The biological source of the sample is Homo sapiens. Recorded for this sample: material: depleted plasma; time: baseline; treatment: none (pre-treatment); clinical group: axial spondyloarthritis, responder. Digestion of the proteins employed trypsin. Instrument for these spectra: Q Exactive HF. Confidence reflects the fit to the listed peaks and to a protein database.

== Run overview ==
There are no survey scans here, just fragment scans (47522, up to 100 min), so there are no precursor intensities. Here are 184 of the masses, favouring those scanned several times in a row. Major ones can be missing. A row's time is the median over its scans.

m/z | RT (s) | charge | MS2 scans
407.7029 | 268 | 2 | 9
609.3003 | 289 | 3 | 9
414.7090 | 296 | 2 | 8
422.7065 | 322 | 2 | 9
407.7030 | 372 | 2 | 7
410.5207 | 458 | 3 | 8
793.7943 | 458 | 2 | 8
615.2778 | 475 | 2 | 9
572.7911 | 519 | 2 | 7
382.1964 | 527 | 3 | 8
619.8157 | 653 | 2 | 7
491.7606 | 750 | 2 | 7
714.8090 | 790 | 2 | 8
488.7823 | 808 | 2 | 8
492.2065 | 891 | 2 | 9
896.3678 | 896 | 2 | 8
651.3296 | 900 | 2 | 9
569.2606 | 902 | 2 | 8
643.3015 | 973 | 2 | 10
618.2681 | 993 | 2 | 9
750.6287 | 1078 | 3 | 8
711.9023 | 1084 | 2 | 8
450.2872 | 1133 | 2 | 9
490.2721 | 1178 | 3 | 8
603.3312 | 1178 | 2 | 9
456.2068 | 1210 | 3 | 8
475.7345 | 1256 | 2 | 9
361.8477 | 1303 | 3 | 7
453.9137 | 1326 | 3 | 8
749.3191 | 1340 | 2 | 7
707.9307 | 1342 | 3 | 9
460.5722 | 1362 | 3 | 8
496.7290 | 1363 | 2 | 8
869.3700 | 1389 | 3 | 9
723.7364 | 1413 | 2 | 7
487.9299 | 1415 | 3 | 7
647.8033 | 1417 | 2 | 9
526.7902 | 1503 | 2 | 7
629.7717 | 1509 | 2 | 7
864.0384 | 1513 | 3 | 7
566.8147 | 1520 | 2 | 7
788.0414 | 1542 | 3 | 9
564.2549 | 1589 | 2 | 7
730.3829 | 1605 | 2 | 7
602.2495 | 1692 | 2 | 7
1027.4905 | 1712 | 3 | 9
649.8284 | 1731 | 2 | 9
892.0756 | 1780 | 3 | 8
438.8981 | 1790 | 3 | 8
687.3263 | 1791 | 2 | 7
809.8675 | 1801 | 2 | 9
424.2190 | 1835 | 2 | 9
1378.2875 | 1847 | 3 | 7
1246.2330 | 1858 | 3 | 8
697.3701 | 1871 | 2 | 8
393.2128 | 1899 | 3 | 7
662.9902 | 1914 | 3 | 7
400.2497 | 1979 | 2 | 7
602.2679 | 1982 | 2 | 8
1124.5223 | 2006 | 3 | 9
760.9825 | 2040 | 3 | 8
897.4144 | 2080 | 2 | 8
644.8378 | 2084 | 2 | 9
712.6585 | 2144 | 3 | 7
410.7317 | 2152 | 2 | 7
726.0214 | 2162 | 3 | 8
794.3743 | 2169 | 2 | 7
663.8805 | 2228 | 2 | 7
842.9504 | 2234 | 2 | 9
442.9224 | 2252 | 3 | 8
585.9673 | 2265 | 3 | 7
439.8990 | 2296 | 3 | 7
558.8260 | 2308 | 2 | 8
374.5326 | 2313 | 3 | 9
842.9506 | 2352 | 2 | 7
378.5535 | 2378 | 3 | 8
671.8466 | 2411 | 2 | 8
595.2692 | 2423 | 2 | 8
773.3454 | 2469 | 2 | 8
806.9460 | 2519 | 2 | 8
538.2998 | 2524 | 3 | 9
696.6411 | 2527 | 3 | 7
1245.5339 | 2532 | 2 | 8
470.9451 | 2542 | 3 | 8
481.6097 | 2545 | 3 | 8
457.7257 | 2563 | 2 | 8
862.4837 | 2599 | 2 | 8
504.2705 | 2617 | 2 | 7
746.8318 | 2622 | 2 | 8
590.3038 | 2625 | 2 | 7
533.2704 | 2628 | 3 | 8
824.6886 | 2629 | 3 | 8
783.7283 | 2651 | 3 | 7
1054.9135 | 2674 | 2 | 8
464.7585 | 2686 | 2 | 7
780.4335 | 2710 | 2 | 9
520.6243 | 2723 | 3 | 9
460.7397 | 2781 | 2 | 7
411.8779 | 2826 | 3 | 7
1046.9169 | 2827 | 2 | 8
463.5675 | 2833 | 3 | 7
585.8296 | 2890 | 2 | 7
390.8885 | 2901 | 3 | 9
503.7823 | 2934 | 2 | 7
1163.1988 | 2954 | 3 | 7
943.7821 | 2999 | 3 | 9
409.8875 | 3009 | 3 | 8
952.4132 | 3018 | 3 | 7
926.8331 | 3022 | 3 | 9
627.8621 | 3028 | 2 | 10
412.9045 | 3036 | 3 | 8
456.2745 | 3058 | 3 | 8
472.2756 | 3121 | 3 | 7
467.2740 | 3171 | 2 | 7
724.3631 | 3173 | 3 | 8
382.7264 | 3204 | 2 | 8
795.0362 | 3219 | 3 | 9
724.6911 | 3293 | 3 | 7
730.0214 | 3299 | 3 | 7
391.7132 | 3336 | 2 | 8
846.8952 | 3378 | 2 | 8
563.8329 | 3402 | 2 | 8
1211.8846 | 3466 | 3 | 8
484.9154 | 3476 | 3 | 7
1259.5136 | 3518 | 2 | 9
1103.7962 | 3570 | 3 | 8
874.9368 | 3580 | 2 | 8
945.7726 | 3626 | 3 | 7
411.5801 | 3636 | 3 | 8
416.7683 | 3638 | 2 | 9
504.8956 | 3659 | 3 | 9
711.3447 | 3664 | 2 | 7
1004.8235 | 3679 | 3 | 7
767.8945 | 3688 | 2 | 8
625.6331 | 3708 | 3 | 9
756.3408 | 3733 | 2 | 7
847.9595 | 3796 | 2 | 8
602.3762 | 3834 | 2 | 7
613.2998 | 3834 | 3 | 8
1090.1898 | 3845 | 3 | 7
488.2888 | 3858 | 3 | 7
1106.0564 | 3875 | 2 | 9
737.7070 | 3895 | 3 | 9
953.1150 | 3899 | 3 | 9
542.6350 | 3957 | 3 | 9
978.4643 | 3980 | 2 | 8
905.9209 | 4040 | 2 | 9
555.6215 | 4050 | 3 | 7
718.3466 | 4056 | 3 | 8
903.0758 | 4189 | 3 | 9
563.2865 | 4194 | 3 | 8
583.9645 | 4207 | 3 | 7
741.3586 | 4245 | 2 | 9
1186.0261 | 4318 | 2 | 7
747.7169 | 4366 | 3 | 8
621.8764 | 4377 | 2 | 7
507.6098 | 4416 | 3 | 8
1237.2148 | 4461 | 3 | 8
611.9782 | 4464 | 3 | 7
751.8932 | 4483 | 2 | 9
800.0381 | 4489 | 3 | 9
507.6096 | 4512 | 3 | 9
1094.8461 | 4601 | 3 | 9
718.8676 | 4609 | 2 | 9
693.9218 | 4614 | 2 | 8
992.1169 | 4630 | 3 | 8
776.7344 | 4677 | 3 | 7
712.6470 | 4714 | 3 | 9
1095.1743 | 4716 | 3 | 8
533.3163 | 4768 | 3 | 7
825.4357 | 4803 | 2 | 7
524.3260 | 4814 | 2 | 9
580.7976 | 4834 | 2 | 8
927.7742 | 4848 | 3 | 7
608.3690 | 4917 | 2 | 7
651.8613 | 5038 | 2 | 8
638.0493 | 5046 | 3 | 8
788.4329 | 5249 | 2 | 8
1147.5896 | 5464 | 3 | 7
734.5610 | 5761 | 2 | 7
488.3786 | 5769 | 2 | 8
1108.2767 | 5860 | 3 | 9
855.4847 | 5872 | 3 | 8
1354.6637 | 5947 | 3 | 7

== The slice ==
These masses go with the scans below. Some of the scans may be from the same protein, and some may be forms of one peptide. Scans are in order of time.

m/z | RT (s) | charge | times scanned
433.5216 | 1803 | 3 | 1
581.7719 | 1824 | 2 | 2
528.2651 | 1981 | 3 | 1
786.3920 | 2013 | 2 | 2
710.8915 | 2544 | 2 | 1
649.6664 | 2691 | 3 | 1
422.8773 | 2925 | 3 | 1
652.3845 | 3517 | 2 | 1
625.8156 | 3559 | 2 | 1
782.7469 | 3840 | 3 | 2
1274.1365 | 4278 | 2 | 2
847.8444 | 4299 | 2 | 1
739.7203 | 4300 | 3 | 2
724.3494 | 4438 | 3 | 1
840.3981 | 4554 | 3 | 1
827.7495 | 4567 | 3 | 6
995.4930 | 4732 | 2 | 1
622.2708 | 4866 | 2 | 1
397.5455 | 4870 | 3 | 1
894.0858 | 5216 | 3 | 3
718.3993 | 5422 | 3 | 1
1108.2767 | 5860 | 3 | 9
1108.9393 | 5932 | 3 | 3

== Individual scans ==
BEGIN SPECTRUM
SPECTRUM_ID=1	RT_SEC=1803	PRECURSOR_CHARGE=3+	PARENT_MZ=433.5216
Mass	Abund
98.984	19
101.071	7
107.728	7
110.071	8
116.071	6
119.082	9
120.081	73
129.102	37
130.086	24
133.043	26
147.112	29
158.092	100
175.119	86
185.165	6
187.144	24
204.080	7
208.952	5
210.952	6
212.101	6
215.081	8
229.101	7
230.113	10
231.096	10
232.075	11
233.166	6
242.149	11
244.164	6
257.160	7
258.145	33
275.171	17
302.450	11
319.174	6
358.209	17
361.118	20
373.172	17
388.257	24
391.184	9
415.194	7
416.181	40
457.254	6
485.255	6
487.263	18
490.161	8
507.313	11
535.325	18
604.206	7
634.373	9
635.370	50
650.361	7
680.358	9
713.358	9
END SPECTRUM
Putative IDs:
1. C(cam)AEENC(cam)FIQK	firm
Source protein: Complement C3 (C3, P01024)
Interpreted peaks: 120.081: imm. F, 129.102: y1-H2O, 258.145: y2-NH3, 147.112: y1, 133.043: a1, 130.086: y1-NH3, 388.257: y3, 361.118: b3, 535.325: y4, 275.171: y2, 232.075: b2, 490.161: b4, 101.071: imm. Q, 257.160: y2-H2O, 604.206: b5, 204.080: a2

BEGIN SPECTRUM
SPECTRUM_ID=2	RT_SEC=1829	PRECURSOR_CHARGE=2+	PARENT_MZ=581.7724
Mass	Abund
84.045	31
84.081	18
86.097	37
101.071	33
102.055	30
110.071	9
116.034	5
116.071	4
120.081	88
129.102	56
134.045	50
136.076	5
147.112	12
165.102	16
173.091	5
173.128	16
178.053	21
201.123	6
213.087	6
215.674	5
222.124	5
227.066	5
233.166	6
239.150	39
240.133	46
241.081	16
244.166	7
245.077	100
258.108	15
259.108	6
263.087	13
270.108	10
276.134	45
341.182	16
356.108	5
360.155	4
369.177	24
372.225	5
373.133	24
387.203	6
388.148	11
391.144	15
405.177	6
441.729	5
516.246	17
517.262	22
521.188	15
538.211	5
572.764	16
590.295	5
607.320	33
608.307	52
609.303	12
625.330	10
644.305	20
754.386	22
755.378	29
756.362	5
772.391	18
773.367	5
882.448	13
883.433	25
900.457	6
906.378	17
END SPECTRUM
Putative IDs:
1. QKPDGVFQED	firm
Source protein: Complement C3 (C3, P01024)
Interpreted peaks: 245.077: y2-H2O, 120.081: imm. F, 608.307: b6-NH3, 134.045: y1, 240.133: b2-NH3, 276.134: FQ internal, 239.150: b2-H2O, 101.071: a1, 607.320: b6-H2O, 84.045: imm. E-H2O, 102.055: imm. E, 755.378: b7-NH3, 883.433: b8-NH3, 369.177: PDGV internal, 373.133: y3-H2O, 754.386: b7-H2O, 644.305: PDGVFQ internal, 84.081: imm. K-NH3, 772.391: b7, 906.378: y8, 516.246: PDGVF internal, 572.764: prec-H2O²⁺, 341.182: KPD internal, 258.108: QE internal, 391.144: y3, 521.188: y4-NH3, 263.087: y2, 882.448: b8-H2O, 625.330: b6, 270.108: PDG internal, 900.457: b8, 405.177: FQE internal, 213.087: PD internal, 441.729: b8-H2O²⁺, 538.211: y4, 116.034: y1-H2O

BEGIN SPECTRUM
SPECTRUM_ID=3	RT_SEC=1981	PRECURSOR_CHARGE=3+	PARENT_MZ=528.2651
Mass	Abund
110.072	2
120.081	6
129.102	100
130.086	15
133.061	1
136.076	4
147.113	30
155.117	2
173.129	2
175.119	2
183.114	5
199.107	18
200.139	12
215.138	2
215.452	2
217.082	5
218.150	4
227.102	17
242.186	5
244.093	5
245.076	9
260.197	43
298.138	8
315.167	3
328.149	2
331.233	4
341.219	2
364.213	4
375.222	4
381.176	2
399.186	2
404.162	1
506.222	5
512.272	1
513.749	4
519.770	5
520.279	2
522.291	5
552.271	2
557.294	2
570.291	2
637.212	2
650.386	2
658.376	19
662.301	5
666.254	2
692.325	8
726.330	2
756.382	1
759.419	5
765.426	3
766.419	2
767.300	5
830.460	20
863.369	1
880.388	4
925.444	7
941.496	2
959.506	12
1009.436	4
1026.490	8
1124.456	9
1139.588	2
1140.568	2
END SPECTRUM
Putative IDs:
1. AKDQ(deam)LTC(cam)N(deam)KFDLK	firm
Source protein: Complement C3 (C3, P01024)
Interpreted peaks: 129.102: y1-H2O, 260.197: y2, 147.113: y1, 130.086: y1-NH3, 200.139: b2, 1026.490: y8, 692.325: y11²⁺, 298.138: b3-NH3, 925.444: y7, 120.081: imm. F, 242.186: y2-H2O, 522.291: y4, 183.114: b2-NH3, 662.301: b11²⁺, 506.222: N(deam)KFD internal, 375.222: y3, 513.749: y8²⁺, 315.167: b3, 650.386: y5, 570.291: y9²⁺, 557.294: b5, 404.162: C(cam)N(deam)K internal

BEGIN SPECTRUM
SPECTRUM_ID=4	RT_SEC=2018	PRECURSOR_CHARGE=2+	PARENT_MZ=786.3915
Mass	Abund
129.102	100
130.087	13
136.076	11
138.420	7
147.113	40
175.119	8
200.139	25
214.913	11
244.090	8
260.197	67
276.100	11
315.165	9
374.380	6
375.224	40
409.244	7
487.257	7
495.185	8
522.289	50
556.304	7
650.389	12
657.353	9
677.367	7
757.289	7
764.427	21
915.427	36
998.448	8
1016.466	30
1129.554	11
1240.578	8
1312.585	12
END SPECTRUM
Against scan 3, this peptide measures about 11.01 Da lighter. Recurring here: scan 3's b2, b3, y1, y2, y3, y4 and y5.
Putative IDs:
1. AKDQLTC(triox)NKFDLK	good
Source protein: Complement C3 (C3, P01024)
Interpreted peaks: 129.102: y1-H2O, 260.197: y2, 522.289: y4, 375.224: y3, 147.113: y1, 915.427: y7, 1016.466: y8, 200.139: b2, 764.427: y6, 130.087: y1-NH3, 1312.585: b11, 650.389: y5, 1129.554: y9, 657.353: b6, 315.165: b3, 495.185: TC(triox)NK internal, 244.090: DQ internal, 998.448: y8-H2O, 1240.578: y10-NH3, 556.304: b5

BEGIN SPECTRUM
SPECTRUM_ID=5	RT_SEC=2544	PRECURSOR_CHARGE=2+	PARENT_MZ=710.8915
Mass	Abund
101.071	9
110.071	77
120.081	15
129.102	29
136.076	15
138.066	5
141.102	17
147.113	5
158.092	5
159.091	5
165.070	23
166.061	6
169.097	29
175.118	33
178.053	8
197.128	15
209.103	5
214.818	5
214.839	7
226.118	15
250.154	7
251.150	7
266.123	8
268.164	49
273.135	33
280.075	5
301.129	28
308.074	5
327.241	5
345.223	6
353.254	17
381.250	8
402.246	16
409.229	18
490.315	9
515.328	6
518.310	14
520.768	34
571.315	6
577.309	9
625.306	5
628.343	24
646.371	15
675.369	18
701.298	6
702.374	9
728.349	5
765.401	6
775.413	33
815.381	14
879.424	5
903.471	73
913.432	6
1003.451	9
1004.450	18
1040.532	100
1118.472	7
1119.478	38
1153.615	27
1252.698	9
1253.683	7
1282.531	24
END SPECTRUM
Putative IDs:
1. APVIHQEMIGGLR	firm
Source protein: Complement C3 (C3, P01024)
Interpreted peaks: 1040.532: y9, 110.071: imm. H, 903.471: y8, 268.164: b3, 520.768: y9²⁺, 175.118: y1, 775.413: b7, 169.097: b2, 1153.615: y10, 675.369: y12²⁺, 353.254: a4, 141.102: a2, 402.246: y4, 646.371: b6, 197.128: PV internal, 518.310: b5, 577.309: y10²⁺, 702.374: prec-NH3²⁺, 1252.698: y11, 490.315: a5, 101.071: imm. Q, 266.123: HQ internal, 381.250: b4, 250.154: b3-H2O, 251.150: IH internal, 345.223: y3, 515.328: y5, 158.092: y1-NH3

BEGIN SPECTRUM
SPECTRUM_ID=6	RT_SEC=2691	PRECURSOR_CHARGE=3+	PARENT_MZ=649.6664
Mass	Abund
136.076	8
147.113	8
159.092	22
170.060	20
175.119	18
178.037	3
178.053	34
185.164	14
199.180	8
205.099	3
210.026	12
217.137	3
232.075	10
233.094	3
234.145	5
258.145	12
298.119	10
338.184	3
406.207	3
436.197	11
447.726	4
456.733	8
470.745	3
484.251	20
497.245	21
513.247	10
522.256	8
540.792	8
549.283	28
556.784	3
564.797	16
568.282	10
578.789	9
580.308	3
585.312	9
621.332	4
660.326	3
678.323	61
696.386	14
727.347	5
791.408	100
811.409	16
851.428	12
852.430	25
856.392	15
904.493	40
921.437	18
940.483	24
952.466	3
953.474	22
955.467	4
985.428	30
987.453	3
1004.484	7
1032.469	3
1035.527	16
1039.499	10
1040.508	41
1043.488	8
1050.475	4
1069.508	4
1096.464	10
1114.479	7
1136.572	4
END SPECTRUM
Putative IDs:
1. RPQDAKN(deam)TMILEIC(cam)TR	firm
Source protein: Complement C3 (C3, P01024)
Interpreted peaks: 791.408: y6, 678.323: y5, 904.493: y7, 549.283: y4, 497.245: b4, 175.119: y1, 1035.527: y8, 811.409: b7, 696.386: b6, 436.197: y3, 513.247: b9-H2O²⁺, 568.282: b5, 578.789: b10²⁺, 456.733: b8²⁺, 522.256: b9²⁺, 1043.488: b9, 1136.572: y9, 447.726: b8-H2O²⁺, 205.099: TM-CO internal, 406.207: b7²⁺, 660.326: y5-H2O, 233.094: TM internal

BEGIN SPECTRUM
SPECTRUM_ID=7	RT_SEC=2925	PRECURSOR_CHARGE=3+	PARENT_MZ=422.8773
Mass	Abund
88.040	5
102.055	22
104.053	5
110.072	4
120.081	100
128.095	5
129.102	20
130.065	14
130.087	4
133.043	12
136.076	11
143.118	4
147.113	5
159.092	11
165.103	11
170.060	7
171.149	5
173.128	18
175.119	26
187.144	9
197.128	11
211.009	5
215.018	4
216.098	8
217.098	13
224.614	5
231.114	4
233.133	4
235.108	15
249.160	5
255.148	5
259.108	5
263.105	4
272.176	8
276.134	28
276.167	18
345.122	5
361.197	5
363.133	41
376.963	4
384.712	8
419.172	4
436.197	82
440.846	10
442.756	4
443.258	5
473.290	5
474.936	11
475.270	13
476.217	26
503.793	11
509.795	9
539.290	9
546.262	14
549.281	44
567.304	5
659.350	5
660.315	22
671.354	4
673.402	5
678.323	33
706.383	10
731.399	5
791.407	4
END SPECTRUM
Against scan 6, this peptide measures about 680.37 Da lighter. The peaks in common include scan 6's y1, y3, y4, y5 and y6.
Putative IDs:
1. NTM(ox)ILEIC(cam)TR	firm
Source protein: Complement C3 (C3, P01024)
Interpreted peaks: 436.197: y3, 549.281: y4, 363.133: b3, 678.323: y5, 476.217: b4, 175.119: y1, 102.055: imm. E, 660.315: y5-H2O, 276.167: y2, 133.043: imm. C(cam), 216.098: b2, 345.122: b3-H2O, 104.053: imm. M, 791.407: y6, 419.172: y3-NH3

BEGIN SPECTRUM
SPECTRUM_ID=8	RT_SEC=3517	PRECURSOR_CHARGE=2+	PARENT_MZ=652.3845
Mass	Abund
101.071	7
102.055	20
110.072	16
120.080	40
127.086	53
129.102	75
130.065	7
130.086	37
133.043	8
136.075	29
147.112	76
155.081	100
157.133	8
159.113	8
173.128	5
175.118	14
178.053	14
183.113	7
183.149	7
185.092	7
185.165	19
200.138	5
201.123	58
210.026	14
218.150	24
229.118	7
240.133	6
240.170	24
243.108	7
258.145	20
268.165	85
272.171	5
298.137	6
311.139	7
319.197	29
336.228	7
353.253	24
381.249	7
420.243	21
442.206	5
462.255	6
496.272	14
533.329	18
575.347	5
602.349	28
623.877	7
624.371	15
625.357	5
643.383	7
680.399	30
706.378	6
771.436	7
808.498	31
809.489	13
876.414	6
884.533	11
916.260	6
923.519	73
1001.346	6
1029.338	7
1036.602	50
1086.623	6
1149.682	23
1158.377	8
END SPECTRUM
Putative IDs:
1. GPLLN(deam)KFLTTAK	firm
Source protein: Complement C3 (C3, P01024)
Interpreted peaks: 155.081: b2, 268.165: b3, 147.112: y1, 129.102: y1-H2O, 923.519: y8, 201.123: y2-NH3, 127.086: a2, 1036.602: y9, 120.080: imm. F, 130.086: y1-NH3, 808.498: y7, 680.399: y6, 319.197: y3, 218.150: y2, 353.253: a4, 240.170: a3, 1149.682: y10, 420.243: y4, 533.329: y5, 624.371: b6, 496.272: b5, 771.436: b7, 623.877: y11²⁺, 381.249: b4, 643.383: prec-H2O²⁺, 229.118: LN(deam) internal, 1086.623: b10, 200.138: y2-H2O, 575.347: y10²⁺

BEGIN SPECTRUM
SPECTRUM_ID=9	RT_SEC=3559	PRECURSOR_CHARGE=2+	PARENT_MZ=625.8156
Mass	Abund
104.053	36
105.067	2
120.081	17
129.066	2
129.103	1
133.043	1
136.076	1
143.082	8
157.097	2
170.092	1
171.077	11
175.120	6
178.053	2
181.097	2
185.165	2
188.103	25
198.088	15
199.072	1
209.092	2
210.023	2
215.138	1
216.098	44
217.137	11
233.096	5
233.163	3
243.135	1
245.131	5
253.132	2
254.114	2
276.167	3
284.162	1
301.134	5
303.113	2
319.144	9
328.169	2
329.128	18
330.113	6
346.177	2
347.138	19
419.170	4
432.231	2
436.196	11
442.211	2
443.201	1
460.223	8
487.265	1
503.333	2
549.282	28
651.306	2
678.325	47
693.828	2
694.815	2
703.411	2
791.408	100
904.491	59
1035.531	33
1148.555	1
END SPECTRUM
Relative to scan 7, the neutral mass is about 15.99 Da lighter. Recurring here: that scan's b2, y1, y2, y3, y4, y5 and y6. Moved by the same mass: that scan's b3 to 347.138, b4 to 460.223.
Putative IDs:
1. NTMILEIC(cam)TR	firm
Source protein: Complement C3 (C3, P01024)
Interpreted peaks: 791.408: y6, 904.491: y7, 678.325: y5, 216.098: b2, 104.053: imm. M, 1035.531: y8, 549.282: y4, 188.103: a2, 347.138: b3, 329.128: b3-H2O, 198.088: b2-H2O, 436.196: y3, 217.137: MI-CO internal, 319.144: a3, 460.223: b4, 175.120: y1, 330.113: b3-NH3, 233.096: TM internal, 245.131: MI internal, 419.170: y3-NH3, 276.167: y2, 442.211: b4-H2O, 328.169: TMI-H2O internal, 346.177: TMI internal, 243.135: LE internal, 199.072: b2-NH3, 215.138: LE-CO internal, 133.043: imm. C(cam)

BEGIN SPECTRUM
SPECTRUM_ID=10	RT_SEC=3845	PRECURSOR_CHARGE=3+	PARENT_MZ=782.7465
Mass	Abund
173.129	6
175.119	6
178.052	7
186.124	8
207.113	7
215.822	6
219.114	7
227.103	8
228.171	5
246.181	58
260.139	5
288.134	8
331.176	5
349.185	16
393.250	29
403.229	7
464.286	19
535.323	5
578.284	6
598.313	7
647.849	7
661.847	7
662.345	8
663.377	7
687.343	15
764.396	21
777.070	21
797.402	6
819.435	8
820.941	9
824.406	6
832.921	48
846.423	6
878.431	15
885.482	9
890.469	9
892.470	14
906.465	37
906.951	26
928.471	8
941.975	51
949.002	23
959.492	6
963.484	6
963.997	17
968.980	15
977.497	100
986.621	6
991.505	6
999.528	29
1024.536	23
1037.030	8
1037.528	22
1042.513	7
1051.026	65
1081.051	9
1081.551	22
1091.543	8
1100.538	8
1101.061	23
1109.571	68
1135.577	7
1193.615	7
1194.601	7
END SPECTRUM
Putative IDs:
1. KGYTQQLAFRQ(deam)PSSAFAAFVK	firm
Source protein: Complement C3 (C3, P01024)
Interpreted peaks: 977.497: b18²⁺, 1109.571: y20²⁺, 1051.026: b19²⁺, 246.181: y2, 941.975: b17²⁺, 832.921: b15²⁺, 906.465: b16²⁺, 393.250: y3, 999.528: y18²⁺, 949.002: y17²⁺, 1101.061: y20-NH3²⁺, 1024.536: y10, 1037.528: b9, 1081.551: y19²⁺ iso1, 777.070: prec-NH3³⁺, 764.396: y14²⁺, 464.286: y4, 349.185: b3, 968.980: b18-NH3²⁺, 820.941: y15²⁺, 1081.051: y19²⁺, 890.469: b8, 186.124: b2, 819.435: b7, 1091.543: b20-H2O²⁺, 227.103: Q(deam)P internal, 662.345: b11²⁺ iso1, 1135.577: y11-H2O, 219.114: AF internal, 1042.513: b19-NH3²⁺, 661.847: b11²⁺, 824.406: b15-NH3²⁺, 578.284: b5, 797.402: b14²⁺, 331.176: b3-H2O, 228.171: y2-H2O, 535.323: y5

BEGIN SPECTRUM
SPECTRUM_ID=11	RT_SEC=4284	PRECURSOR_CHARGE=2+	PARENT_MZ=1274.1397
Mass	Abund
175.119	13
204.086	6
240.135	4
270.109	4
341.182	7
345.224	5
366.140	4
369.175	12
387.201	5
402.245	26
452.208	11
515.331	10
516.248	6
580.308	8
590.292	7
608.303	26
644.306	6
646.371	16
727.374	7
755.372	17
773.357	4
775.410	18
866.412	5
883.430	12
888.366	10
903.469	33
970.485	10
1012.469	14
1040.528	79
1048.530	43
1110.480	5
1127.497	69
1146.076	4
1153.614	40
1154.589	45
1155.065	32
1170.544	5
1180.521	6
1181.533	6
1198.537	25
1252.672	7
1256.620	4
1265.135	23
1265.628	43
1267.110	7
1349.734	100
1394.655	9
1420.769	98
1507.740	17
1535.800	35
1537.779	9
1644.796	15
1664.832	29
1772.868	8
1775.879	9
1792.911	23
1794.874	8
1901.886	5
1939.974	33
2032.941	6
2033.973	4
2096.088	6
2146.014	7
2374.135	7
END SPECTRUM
Compared with scan 5, the neutral mass is about 1126.50 Da heavier. Shared peaks include scan 5's y1, y3, y4, y5, y8, y9, y10 and y11. Shifted by that mass: that scan's b3 to 1394.655 (b13 here), b4 to 1507.740 (b14 here), b5 to 1644.796 (b15 here), b6 to 1772.868 (b16 here), b7 to 1901.886 (b17 here).
Putative IDs:
1. (pyro)-QKPDGVFQEDAPVIHQEMIGGLR	firm
Source protein: Complement C3 (C3, P01024)
Interpreted peaks: 1349.734: y12, 1420.769: y13, 1040.528: y9, 1127.497: b10, 1265.628: prec-NH3²⁺, 1048.530: y19²⁺, 1153.614: y10, 1535.800: y14, 1939.974: y17, 903.469: y8, 1664.832: y15, 608.303: b6, 402.245: y4, 1198.537: b11, 1792.911: y16, 1265.135: prec-H2O²⁺, 775.410: y7, 755.372: b7, 1507.740: b14, 646.371: y6, 1644.796: b15, 1012.469: b9, 175.119: y1, 369.175: PDGV internal, 883.430: b8, 452.208: b4, 515.331: y5, 970.485: y17²⁺, 1775.879: y16-NH3, 1394.655: b13, 1772.868: b16, 580.308: a6, 727.374: a7, 341.182: KPD internal, 2146.014: b19, 1252.672: y11, 590.292: b6-H2O, 1181.533: b11-H2O iso1, 1180.521: b11-H2O, 2032.941: b18, 516.248: PDGVF internal, 644.306: PDGVFQ internal, 1901.886: b17, 1110.480: b10-NH3, 1170.544: a11, 866.412: b8-NH3, 345.224: y3, 240.135: b2, 270.109: PDG internal

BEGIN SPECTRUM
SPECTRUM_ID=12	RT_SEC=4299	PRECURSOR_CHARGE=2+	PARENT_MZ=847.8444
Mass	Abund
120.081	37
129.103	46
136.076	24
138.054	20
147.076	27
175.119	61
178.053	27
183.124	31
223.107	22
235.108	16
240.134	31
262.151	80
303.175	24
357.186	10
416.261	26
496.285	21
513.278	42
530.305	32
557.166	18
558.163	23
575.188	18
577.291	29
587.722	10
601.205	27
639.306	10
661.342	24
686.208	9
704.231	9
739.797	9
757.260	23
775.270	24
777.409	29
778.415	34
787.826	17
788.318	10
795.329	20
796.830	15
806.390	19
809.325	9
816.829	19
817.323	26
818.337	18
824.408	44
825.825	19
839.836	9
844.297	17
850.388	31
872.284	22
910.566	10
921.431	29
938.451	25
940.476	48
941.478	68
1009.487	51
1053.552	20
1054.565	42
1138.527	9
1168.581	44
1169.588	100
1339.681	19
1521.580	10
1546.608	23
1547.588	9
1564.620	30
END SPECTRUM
Putative IDs:
1. AGDFLEANYMNLQR with an iron(III) ion in place of three protons (+52.911 Da) (unlocalised)	good
Source protein: Complement C3 (C3, P01024)
Interpreted peaks: 175.119: y1, 1009.487: y8, 824.408: y6, 513.278: y4-NH3, 120.081: imm. F, 530.305: y4, 921.431: y7-NH3, 416.261: y3, 938.451: y7, 661.342: y5, 136.076: imm. Y, 303.175: y2, 1138.527: y9, 686.208: b6

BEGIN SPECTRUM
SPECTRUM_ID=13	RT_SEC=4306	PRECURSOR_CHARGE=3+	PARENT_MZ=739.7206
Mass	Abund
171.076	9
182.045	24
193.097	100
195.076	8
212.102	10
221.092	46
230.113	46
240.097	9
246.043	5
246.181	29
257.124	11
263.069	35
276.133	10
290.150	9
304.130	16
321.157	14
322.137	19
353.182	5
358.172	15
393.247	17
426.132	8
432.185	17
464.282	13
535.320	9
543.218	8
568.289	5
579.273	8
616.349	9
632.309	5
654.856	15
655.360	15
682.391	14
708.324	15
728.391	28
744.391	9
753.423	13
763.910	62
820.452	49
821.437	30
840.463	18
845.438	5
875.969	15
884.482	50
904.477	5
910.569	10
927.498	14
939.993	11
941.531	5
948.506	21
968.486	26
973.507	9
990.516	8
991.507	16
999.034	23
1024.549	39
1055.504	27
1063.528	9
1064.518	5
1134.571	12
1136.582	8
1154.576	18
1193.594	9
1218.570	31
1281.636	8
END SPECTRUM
Relative to scan 10, the neutral mass is about 129.08 Da lighter. Recurring here: scan 10's y2, y3, y4, y5 and y10. Moved by the same mass, divided by the ion's charge: scan 10's y17²⁺ to 884.482 (y16²⁺ here).
Putative IDs:
1. GYTQQLAFRQPSSAFAAFVK	firm
Source protein: Complement C3 (C3, P01024)
Interpreted peaks: 193.097: a2, 763.910: y14²⁺, 884.482: y16²⁺, 820.452: y15²⁺, 221.092: b2, 230.113: TQ internal, 1024.549: y10, 246.181: y2, 728.391: y13²⁺, 999.034: y18²⁺, 948.506: y17²⁺, 322.137: b3, 840.463: y8, 393.247: y3, 432.185: b4-H2O, 304.130: b3-H2O, 655.360: y12²⁺ iso1, 875.969: y16-NH3²⁺, 654.856: y12²⁺, 358.172: TQQ internal, 927.498: y9, 682.391: y6, 753.423: y7, 464.282: y4, 939.993: y17-NH3²⁺, 257.124: QQ internal, 212.102: TQ-H2O internal, 1193.594: b10, 535.320: y5, 290.150: AFA internal, 990.516: y18-NH3²⁺, 568.289: y11-NH3²⁺

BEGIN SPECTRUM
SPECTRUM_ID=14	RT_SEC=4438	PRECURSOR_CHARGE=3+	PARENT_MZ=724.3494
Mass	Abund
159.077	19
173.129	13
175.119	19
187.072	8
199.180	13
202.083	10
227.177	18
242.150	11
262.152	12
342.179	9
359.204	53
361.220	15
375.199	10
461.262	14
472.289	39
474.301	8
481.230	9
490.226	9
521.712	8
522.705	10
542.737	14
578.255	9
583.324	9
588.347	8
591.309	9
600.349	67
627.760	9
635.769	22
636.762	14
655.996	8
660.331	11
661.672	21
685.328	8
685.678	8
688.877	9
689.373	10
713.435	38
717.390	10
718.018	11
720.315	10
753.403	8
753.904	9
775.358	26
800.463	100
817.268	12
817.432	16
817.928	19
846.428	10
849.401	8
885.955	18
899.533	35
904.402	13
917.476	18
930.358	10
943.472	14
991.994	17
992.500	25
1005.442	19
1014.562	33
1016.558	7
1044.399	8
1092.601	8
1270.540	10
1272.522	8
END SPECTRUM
Putative IDs:
1. DAPDHQELNLDVSLQLPSR, carrying an aluminium ion in place of three protons (+23.958 Da) at an undetermined site	good
Source protein: Complement C3 (C3, P01024)
Interpreted peaks: 800.463: y7, 600.349: y5, 359.204: y3, 472.289: y4, 713.435: y6, 899.533: y8, 1014.562: y9, 159.077: a2, 175.119: y1, 636.762: b11²⁺, 262.152: y2, 817.268: b7, 242.150: LQ internal, 930.358: b8, 522.705: b9²⁺, 627.760: b11-H2O²⁺, 583.324: y5-NH3, 342.179: y3-NH3, 187.072: b2, 1044.399: b9, 1272.522: b11

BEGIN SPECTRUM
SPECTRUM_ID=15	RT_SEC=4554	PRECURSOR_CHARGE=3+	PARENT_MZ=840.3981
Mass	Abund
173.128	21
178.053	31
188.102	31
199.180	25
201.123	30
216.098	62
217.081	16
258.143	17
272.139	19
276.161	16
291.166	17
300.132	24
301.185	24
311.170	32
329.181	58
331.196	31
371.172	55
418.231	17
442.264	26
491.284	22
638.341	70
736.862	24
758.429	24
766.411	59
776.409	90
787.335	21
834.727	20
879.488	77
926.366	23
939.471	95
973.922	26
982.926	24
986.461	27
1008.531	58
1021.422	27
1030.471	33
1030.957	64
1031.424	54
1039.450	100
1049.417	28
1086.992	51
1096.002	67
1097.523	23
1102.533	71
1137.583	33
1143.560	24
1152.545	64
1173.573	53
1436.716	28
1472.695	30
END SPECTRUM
Putative IDs:
1. NTLIIYLDKVSHSEDDC(cam)LAFK with a calcium ion in place of two protons (+37.947 Da) (unlocalised)	tentative
Source protein: Complement C3 (C3, P01024), if the peptide is right
Interpreted peaks: 1039.450: y17²⁺, 1096.002: y18²⁺, 1030.957: y17-NH3²⁺, 1152.545: y19²⁺, 216.098: b2, 329.181: b3, 1086.992: y18-H2O²⁺, 311.170: b3-H2O, 188.102: a2, 442.264: b4, 973.922: y16-H2O²⁺, 982.926: y16²⁺, 301.185: a3, 787.335: y13²⁺, 834.727: prec-NH3³⁺

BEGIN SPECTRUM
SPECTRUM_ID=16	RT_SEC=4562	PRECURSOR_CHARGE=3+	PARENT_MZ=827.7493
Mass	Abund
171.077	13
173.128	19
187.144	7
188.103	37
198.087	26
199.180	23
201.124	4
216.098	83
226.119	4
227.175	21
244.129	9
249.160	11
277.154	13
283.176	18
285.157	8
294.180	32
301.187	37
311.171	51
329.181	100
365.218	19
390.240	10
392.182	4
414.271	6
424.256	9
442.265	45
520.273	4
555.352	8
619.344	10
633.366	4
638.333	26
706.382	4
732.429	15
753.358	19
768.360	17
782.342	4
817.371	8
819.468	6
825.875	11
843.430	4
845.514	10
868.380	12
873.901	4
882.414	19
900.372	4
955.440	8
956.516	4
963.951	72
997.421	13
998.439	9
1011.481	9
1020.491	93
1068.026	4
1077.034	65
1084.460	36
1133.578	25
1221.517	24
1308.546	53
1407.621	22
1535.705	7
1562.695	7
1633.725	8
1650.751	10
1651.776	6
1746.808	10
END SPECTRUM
Putative IDs:
1. NTLIIYLDKVSHSEDDC(cam)LAFK	firm
Source protein: Complement C3 (C3, P01024)
Interpreted peaks: 329.181: b3, 1020.491: y17²⁺, 216.098: b2, 963.951: y16²⁺, 1077.034: y18²⁺, 1308.546: y11, 311.171: b3-H2O, 442.265: b4, 188.103: a2, 301.187: a3, 1084.460: y9, 294.180: y2, 198.087: b2-H2O, 638.333: y5, 1133.578: y19²⁺, 1221.517: y10, 199.180: LI-CO internal, 1407.621: y12, 227.175: LI internal, 882.414: y15²⁺, 365.218: y3, 753.358: y6, 768.360: y13²⁺, 277.154: y2-NH3, 997.421: y8, 868.380: y7, 825.875: y14²⁺, 390.240: IIY internal, 1746.808: y15-NH3, 1650.751: y14, 244.129: DK internal, 1011.481: y17-H2O²⁺, 424.256: b4-H2O, 1633.725: y14-NH3, 955.440: y16-NH3²⁺, 555.352: b5, 1535.705: y13, 414.271: a4, 1068.026: y18-H2O²⁺, 392.182: YLD internal, 873.901: y15-NH3²⁺, 520.273: YLDK internal

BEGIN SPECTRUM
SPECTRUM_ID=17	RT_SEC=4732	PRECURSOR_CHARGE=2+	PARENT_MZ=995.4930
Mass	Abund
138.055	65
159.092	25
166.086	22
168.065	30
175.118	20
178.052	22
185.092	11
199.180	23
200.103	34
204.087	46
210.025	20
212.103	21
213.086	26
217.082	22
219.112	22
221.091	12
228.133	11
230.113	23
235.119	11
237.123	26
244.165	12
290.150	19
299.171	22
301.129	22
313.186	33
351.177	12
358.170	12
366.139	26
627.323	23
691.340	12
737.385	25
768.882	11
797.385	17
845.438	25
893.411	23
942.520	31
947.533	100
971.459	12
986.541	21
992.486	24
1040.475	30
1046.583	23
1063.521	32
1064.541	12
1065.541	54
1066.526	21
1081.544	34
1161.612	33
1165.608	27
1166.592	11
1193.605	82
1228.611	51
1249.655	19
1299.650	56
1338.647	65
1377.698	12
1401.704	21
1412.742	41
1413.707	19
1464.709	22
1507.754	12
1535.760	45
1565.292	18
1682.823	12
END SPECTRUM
Against scan 13, this peptide measures about 227.17 Da lighter. Shared peaks include that scan's b2 and b10. Moved by the same mass: scan 13's y10 to 797.385 (y8 here).
Putative IDs:
1. GYTQQLAFRQPSSAFAAF	firm
Source protein: Complement C3 (C3, P01024)
Interpreted peaks: 1193.605: b10, 1299.650: y12, 1065.541: b9, 1228.611: y11, 1535.760: b14, 1412.742: y13, 1081.544: y10, 313.186: QLA internal, 1063.521: y10-H2O, 1165.608: a10, 237.123: y2, 166.086: y1, 219.112: y2-H2O, 1464.709: b13, 290.150: y3-H2O, 797.385: y8, 1682.823: b15, 221.091: b2, 1507.754: a14, 358.170: TQQ internal, 1377.698: b12, 691.340: b6

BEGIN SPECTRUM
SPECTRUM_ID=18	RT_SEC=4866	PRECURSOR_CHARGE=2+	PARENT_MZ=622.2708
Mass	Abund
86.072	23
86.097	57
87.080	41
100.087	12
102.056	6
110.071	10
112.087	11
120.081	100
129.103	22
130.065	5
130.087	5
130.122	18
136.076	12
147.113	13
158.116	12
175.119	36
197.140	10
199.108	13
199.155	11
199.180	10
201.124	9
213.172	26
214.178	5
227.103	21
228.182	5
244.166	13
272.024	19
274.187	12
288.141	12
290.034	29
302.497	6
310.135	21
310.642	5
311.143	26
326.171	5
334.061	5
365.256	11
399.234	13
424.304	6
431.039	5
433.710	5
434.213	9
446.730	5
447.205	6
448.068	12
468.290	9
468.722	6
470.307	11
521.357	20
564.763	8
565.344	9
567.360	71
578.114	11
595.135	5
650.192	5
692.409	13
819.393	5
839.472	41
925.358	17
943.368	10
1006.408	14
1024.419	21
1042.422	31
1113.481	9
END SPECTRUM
Putative IDs:
1. DFDFVPPVVR with an iron(III) ion in place of three protons (+52.911 Da); the site is not settled	good
Source protein: Complement C3 (C3, P01024)
Interpreted peaks: 120.081: imm. F, 567.360: y5, 175.119: y1, 274.187: y2, 578.114: b4, 470.307: y4, 112.087: imm. R-NH3, 431.039: b3

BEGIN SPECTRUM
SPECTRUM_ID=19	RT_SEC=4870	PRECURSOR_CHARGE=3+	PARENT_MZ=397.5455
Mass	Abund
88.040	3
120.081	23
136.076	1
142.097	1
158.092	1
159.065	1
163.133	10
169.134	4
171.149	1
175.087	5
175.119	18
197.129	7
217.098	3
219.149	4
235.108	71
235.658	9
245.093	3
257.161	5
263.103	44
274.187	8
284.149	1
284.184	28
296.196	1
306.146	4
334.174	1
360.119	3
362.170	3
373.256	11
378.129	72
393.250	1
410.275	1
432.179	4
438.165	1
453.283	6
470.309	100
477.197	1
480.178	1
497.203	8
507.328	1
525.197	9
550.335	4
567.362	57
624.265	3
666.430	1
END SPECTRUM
Relative to scan 18, the neutral mass is about 52.91 Da lighter. Shared peaks include that scan's y1, y2, y4 and y5. Shifted by that mass: that scan's b3 to 378.129, b4 to 525.197.
Putative IDs:
1. DFDFVPPVVR	firm
Source protein: Complement C3 (C3, P01024)
Interpreted peaks: 470.309: y4, 378.129: b3, 235.108: a2, 567.362: y5, 263.103: b2, 284.184: y5²⁺, 120.081: imm. F, 175.119: y1, 373.256: y3, 235.658: y4²⁺, 525.197: b4, 274.187: y2, 497.203: a4, 197.129: VP internal, 453.283: y4-NH3, 257.161: y2-NH3, 169.134: VP-CO internal, 550.335: y5-NH3, 362.170: DFV internal, 360.119: b3-H2O, 88.040: a1, 245.093: b2-H2O, 624.265: b5, 296.196: PVV internal, 666.430: y6, 393.250: VPPV internal, 158.092: y1-NH3

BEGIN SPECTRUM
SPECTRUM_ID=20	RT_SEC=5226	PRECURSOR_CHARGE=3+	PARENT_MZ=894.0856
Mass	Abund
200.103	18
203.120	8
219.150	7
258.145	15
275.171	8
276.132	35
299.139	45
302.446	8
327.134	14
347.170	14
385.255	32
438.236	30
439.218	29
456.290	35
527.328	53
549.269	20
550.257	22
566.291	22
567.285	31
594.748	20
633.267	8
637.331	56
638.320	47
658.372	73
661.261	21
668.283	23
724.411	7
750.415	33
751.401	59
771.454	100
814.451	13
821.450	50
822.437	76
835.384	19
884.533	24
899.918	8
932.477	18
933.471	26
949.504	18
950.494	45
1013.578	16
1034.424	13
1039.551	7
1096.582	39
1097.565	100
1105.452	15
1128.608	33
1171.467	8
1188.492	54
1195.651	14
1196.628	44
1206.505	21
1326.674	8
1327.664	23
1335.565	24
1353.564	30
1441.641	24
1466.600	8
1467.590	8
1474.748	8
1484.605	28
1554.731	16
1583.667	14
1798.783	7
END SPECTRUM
Putative IDs:
1. YYGGGYGSTQATFMVFQ(deam)ALAQYQK	speculative
2. YYGGGYGSTQATFMVFQALAQ(deam)YQK	speculative
3. YYGGGYGSTQATFMVFQALAQYQ(deam)K	speculative
Source protein: Complement C3 (C3, P01024)
Interpreted peaks for the first candidate: 1097.565: y9, 637.331: y5, 1188.492: b12-H2O, 821.450: y7, 950.494: y8, 299.139: a2, 1196.628: y10, 750.415: y6, 1353.564: b13, 438.236: y3, 1484.605: b14, 933.471: y8-NH3, 1335.565: b13-H2O, 1327.664: y11, 566.291: y4, 661.261: b6, 1206.505: b12, 549.269: y4-NH3, 200.103: QA internal, 258.145: y2-NH3, 1105.452: b11, 1583.667: b15, 327.134: b2, 1034.424: b10, 1467.590: b14-NH3, 1466.600: b14-H2O, 633.267: a6, 275.171: y2, 1474.748: y12

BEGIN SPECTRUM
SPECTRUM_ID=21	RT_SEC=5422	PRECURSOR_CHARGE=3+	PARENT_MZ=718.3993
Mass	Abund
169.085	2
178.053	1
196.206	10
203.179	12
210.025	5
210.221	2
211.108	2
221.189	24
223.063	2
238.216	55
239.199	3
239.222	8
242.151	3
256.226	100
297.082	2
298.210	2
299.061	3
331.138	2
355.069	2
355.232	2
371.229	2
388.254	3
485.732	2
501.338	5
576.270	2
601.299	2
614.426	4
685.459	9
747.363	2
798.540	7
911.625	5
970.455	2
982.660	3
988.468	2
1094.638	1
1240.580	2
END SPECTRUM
Putative IDs:
1. QLYN(deam)VEATSYALLALLQLK with an M+1 precursor	good
Source protein: Complement C3 (C3, P01024)
Interpreted peaks: 685.459: y6, 798.540: y7, 501.338: y4, 911.625: y8, 614.426: y5, 242.151: b2, 388.254: y3, 982.660: y9, 371.229: y3-NH3, 601.299: b5-H2O

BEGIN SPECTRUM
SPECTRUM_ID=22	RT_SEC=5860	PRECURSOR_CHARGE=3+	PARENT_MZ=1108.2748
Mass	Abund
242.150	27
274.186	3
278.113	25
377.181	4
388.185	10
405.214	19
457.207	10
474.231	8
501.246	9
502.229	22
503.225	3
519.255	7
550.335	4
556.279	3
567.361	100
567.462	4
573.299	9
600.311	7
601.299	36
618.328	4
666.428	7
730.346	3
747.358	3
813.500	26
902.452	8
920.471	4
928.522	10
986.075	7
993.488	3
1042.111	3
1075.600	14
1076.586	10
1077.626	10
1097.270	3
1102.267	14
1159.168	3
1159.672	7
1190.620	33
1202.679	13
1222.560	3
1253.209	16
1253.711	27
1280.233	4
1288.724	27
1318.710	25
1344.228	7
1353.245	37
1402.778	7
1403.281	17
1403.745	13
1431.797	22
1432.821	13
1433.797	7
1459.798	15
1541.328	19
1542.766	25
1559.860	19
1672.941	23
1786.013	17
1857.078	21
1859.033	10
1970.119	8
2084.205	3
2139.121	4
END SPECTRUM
Compared with scan 19, this peptide measures about 2132.19 Da heavier. The peaks in common include that scan's y2, y5 and y6.
Putative IDs:
1. QLYNVEATSYALLALLQLKDFDFVPPVVR	firm
Source protein: Complement C3 (C3, P01024)
Interpreted peaks: 567.361: y5, 1353.245: y24²⁺, 601.299: b5-NH3, 1190.620: y10, 1288.724: y23²⁺, 242.150: b2, 1253.711: y22²⁺ iso1, 813.500: y7, 278.113: YN internal, 1318.710: y11, 1672.941: y14, 502.229: b4-NH3, 1431.797: y12, 1857.078: y16, 405.214: b3, 1541.328: y27²⁺, 1559.860: y13, 1403.281: y25²⁺ iso1, 1786.013: y15, 1253.209: y22²⁺, 1459.798: y26²⁺, 1102.267: prec-H2O³⁺, 1075.600: y9, 1202.679: y21²⁺, 388.185: b3-NH3, 1077.626: y19²⁺, 928.522: y8, 501.246: b4-H2O, 1970.119: y17, 1159.672: y20²⁺ iso1, 666.428: y6, 1344.228: y24-H2O²⁺, 600.311: b5-H2O, 519.255: b4, 1402.778: y25²⁺, 618.328: b5, 377.181: YNV internal, 550.335: y5-NH3, 274.186: y2, 730.346: b6-NH3, 1222.560: b11-H2O, 1159.168: y20²⁺, 747.358: b6, 1042.111: y18²⁺

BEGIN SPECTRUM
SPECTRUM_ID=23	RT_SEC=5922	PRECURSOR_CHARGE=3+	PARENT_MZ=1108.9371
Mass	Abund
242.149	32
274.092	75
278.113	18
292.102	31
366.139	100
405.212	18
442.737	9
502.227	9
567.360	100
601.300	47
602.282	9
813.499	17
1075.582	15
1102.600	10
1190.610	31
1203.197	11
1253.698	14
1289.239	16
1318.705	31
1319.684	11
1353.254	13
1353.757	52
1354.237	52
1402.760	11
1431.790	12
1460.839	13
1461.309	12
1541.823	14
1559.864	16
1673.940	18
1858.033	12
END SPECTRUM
Putative IDs:
1. QLYN(deam)VEATSYALLALLQLKDFDFVPPVVR with an M+1 precursor	tentative
2. QLYNVEATSYALLALLQ(deam)LKDFDFVPPVVR with an M+1 precursor	speculative
Source protein: Complement C3 (C3, P01024)
Interpreted peaks for the first candidate: 567.360: y5, 1353.757: y24²⁺ iso1, 601.300: b5-H2O, 242.149: b2, 1318.705: y11, 1190.610: y10, 405.212: b3, 813.499: y7, 1559.864: y13, 1075.582: y9, 1541.823: y27²⁺, 1353.254: y24²⁺, 1431.790: y12, 1402.760: y25²⁺, 1102.600: prec-H2O³⁺, 602.282: b5-NH3, 502.227: b4-H2O

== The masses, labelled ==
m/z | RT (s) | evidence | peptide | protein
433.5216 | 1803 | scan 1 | C(cam)AEENC(cam)FIQK | C3
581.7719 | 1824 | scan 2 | QKPDGVFQED | C3
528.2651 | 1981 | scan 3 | AKDQ(deam)LTC(cam)N(deam)KFDLK | C3
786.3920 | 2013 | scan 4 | AKDQLTC(triox)NKFDLK | C3
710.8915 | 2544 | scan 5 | APVIHQEMIGGLR | C3
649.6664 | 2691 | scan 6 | RPQDAKN(deam)TMILEIC(cam)TR | C3
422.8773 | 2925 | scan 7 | NTM(ox)ILEIC(cam)TR | C3
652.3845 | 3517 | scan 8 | GPLLN(deam)KFLTTAK | C3
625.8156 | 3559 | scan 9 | NTMILEIC(cam)TR | C3
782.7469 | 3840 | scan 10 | KGYTQQLAFRQ(deam)PSSAFAAFVK | C3
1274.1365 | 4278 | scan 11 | (pyro)-QKPDGVFQEDAPVIHQEMIGGLR | C3
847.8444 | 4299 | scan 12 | AGDFLEANYMNLQR and an iron(III) ion in place of three protons (+52.911 Da), position not fixed by the fragments | C3
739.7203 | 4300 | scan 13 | GYTQQLAFRQPSSAFAAFVK | C3
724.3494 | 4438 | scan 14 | DAPDHQELNLDVSLQLPSR, carrying an aluminium ion in place of three protons (+23.958 Da) at an undetermined site | C3
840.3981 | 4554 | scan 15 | NTLIIYLDKVSHSEDDC(cam)LAFK with a calcium ion in place of two protons (+37.947 Da) (unlocalised) (only a guess) | C3, if the peptide is right
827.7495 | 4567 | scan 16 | NTLIIYLDKVSHSEDDC(cam)LAFK | C3
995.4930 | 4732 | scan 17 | GYTQQLAFRQPSSAFAAF | C3
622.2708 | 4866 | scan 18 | DFDFVPPVVR with an iron(III) ion in place of three protons (+52.911 Da); the site is not settled | C3
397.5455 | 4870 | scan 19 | DFDFVPPVVR | C3
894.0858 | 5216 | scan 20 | YYGGGYGSTQATFMVFQ(deam)ALAQYQK (site uncertain) | C3
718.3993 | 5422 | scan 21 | QLYN(deam)VEATSYALLALLQLK with an M+1 precursor | C3
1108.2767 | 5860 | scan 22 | QLYNVEATSYALLALLQLKDFDFVPPVVR | C3
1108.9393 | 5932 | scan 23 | QLYN(deam)VEATSYALLALLQLKDFDFVPPVVR with an M+1 precursor (uncertain) | C3

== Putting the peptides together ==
- Scans 1, 2, 3, 4, 5, 6, 7, 8, 9, 10, 11, 12, 13, 14, 16, 17, 18, 19, 20, 21, 22 and 23: 18 peptides of Complement C3 (C3, P01024). These scans cover residues 1051-1071, 1112-1134, 1172-1185, 1204-1215, 1226-1254, 1261-1303, 1352-1364, 1376-1391, 1442-1462 and 1513-1522 of its 1663 residues. Scan 15 may belong here too.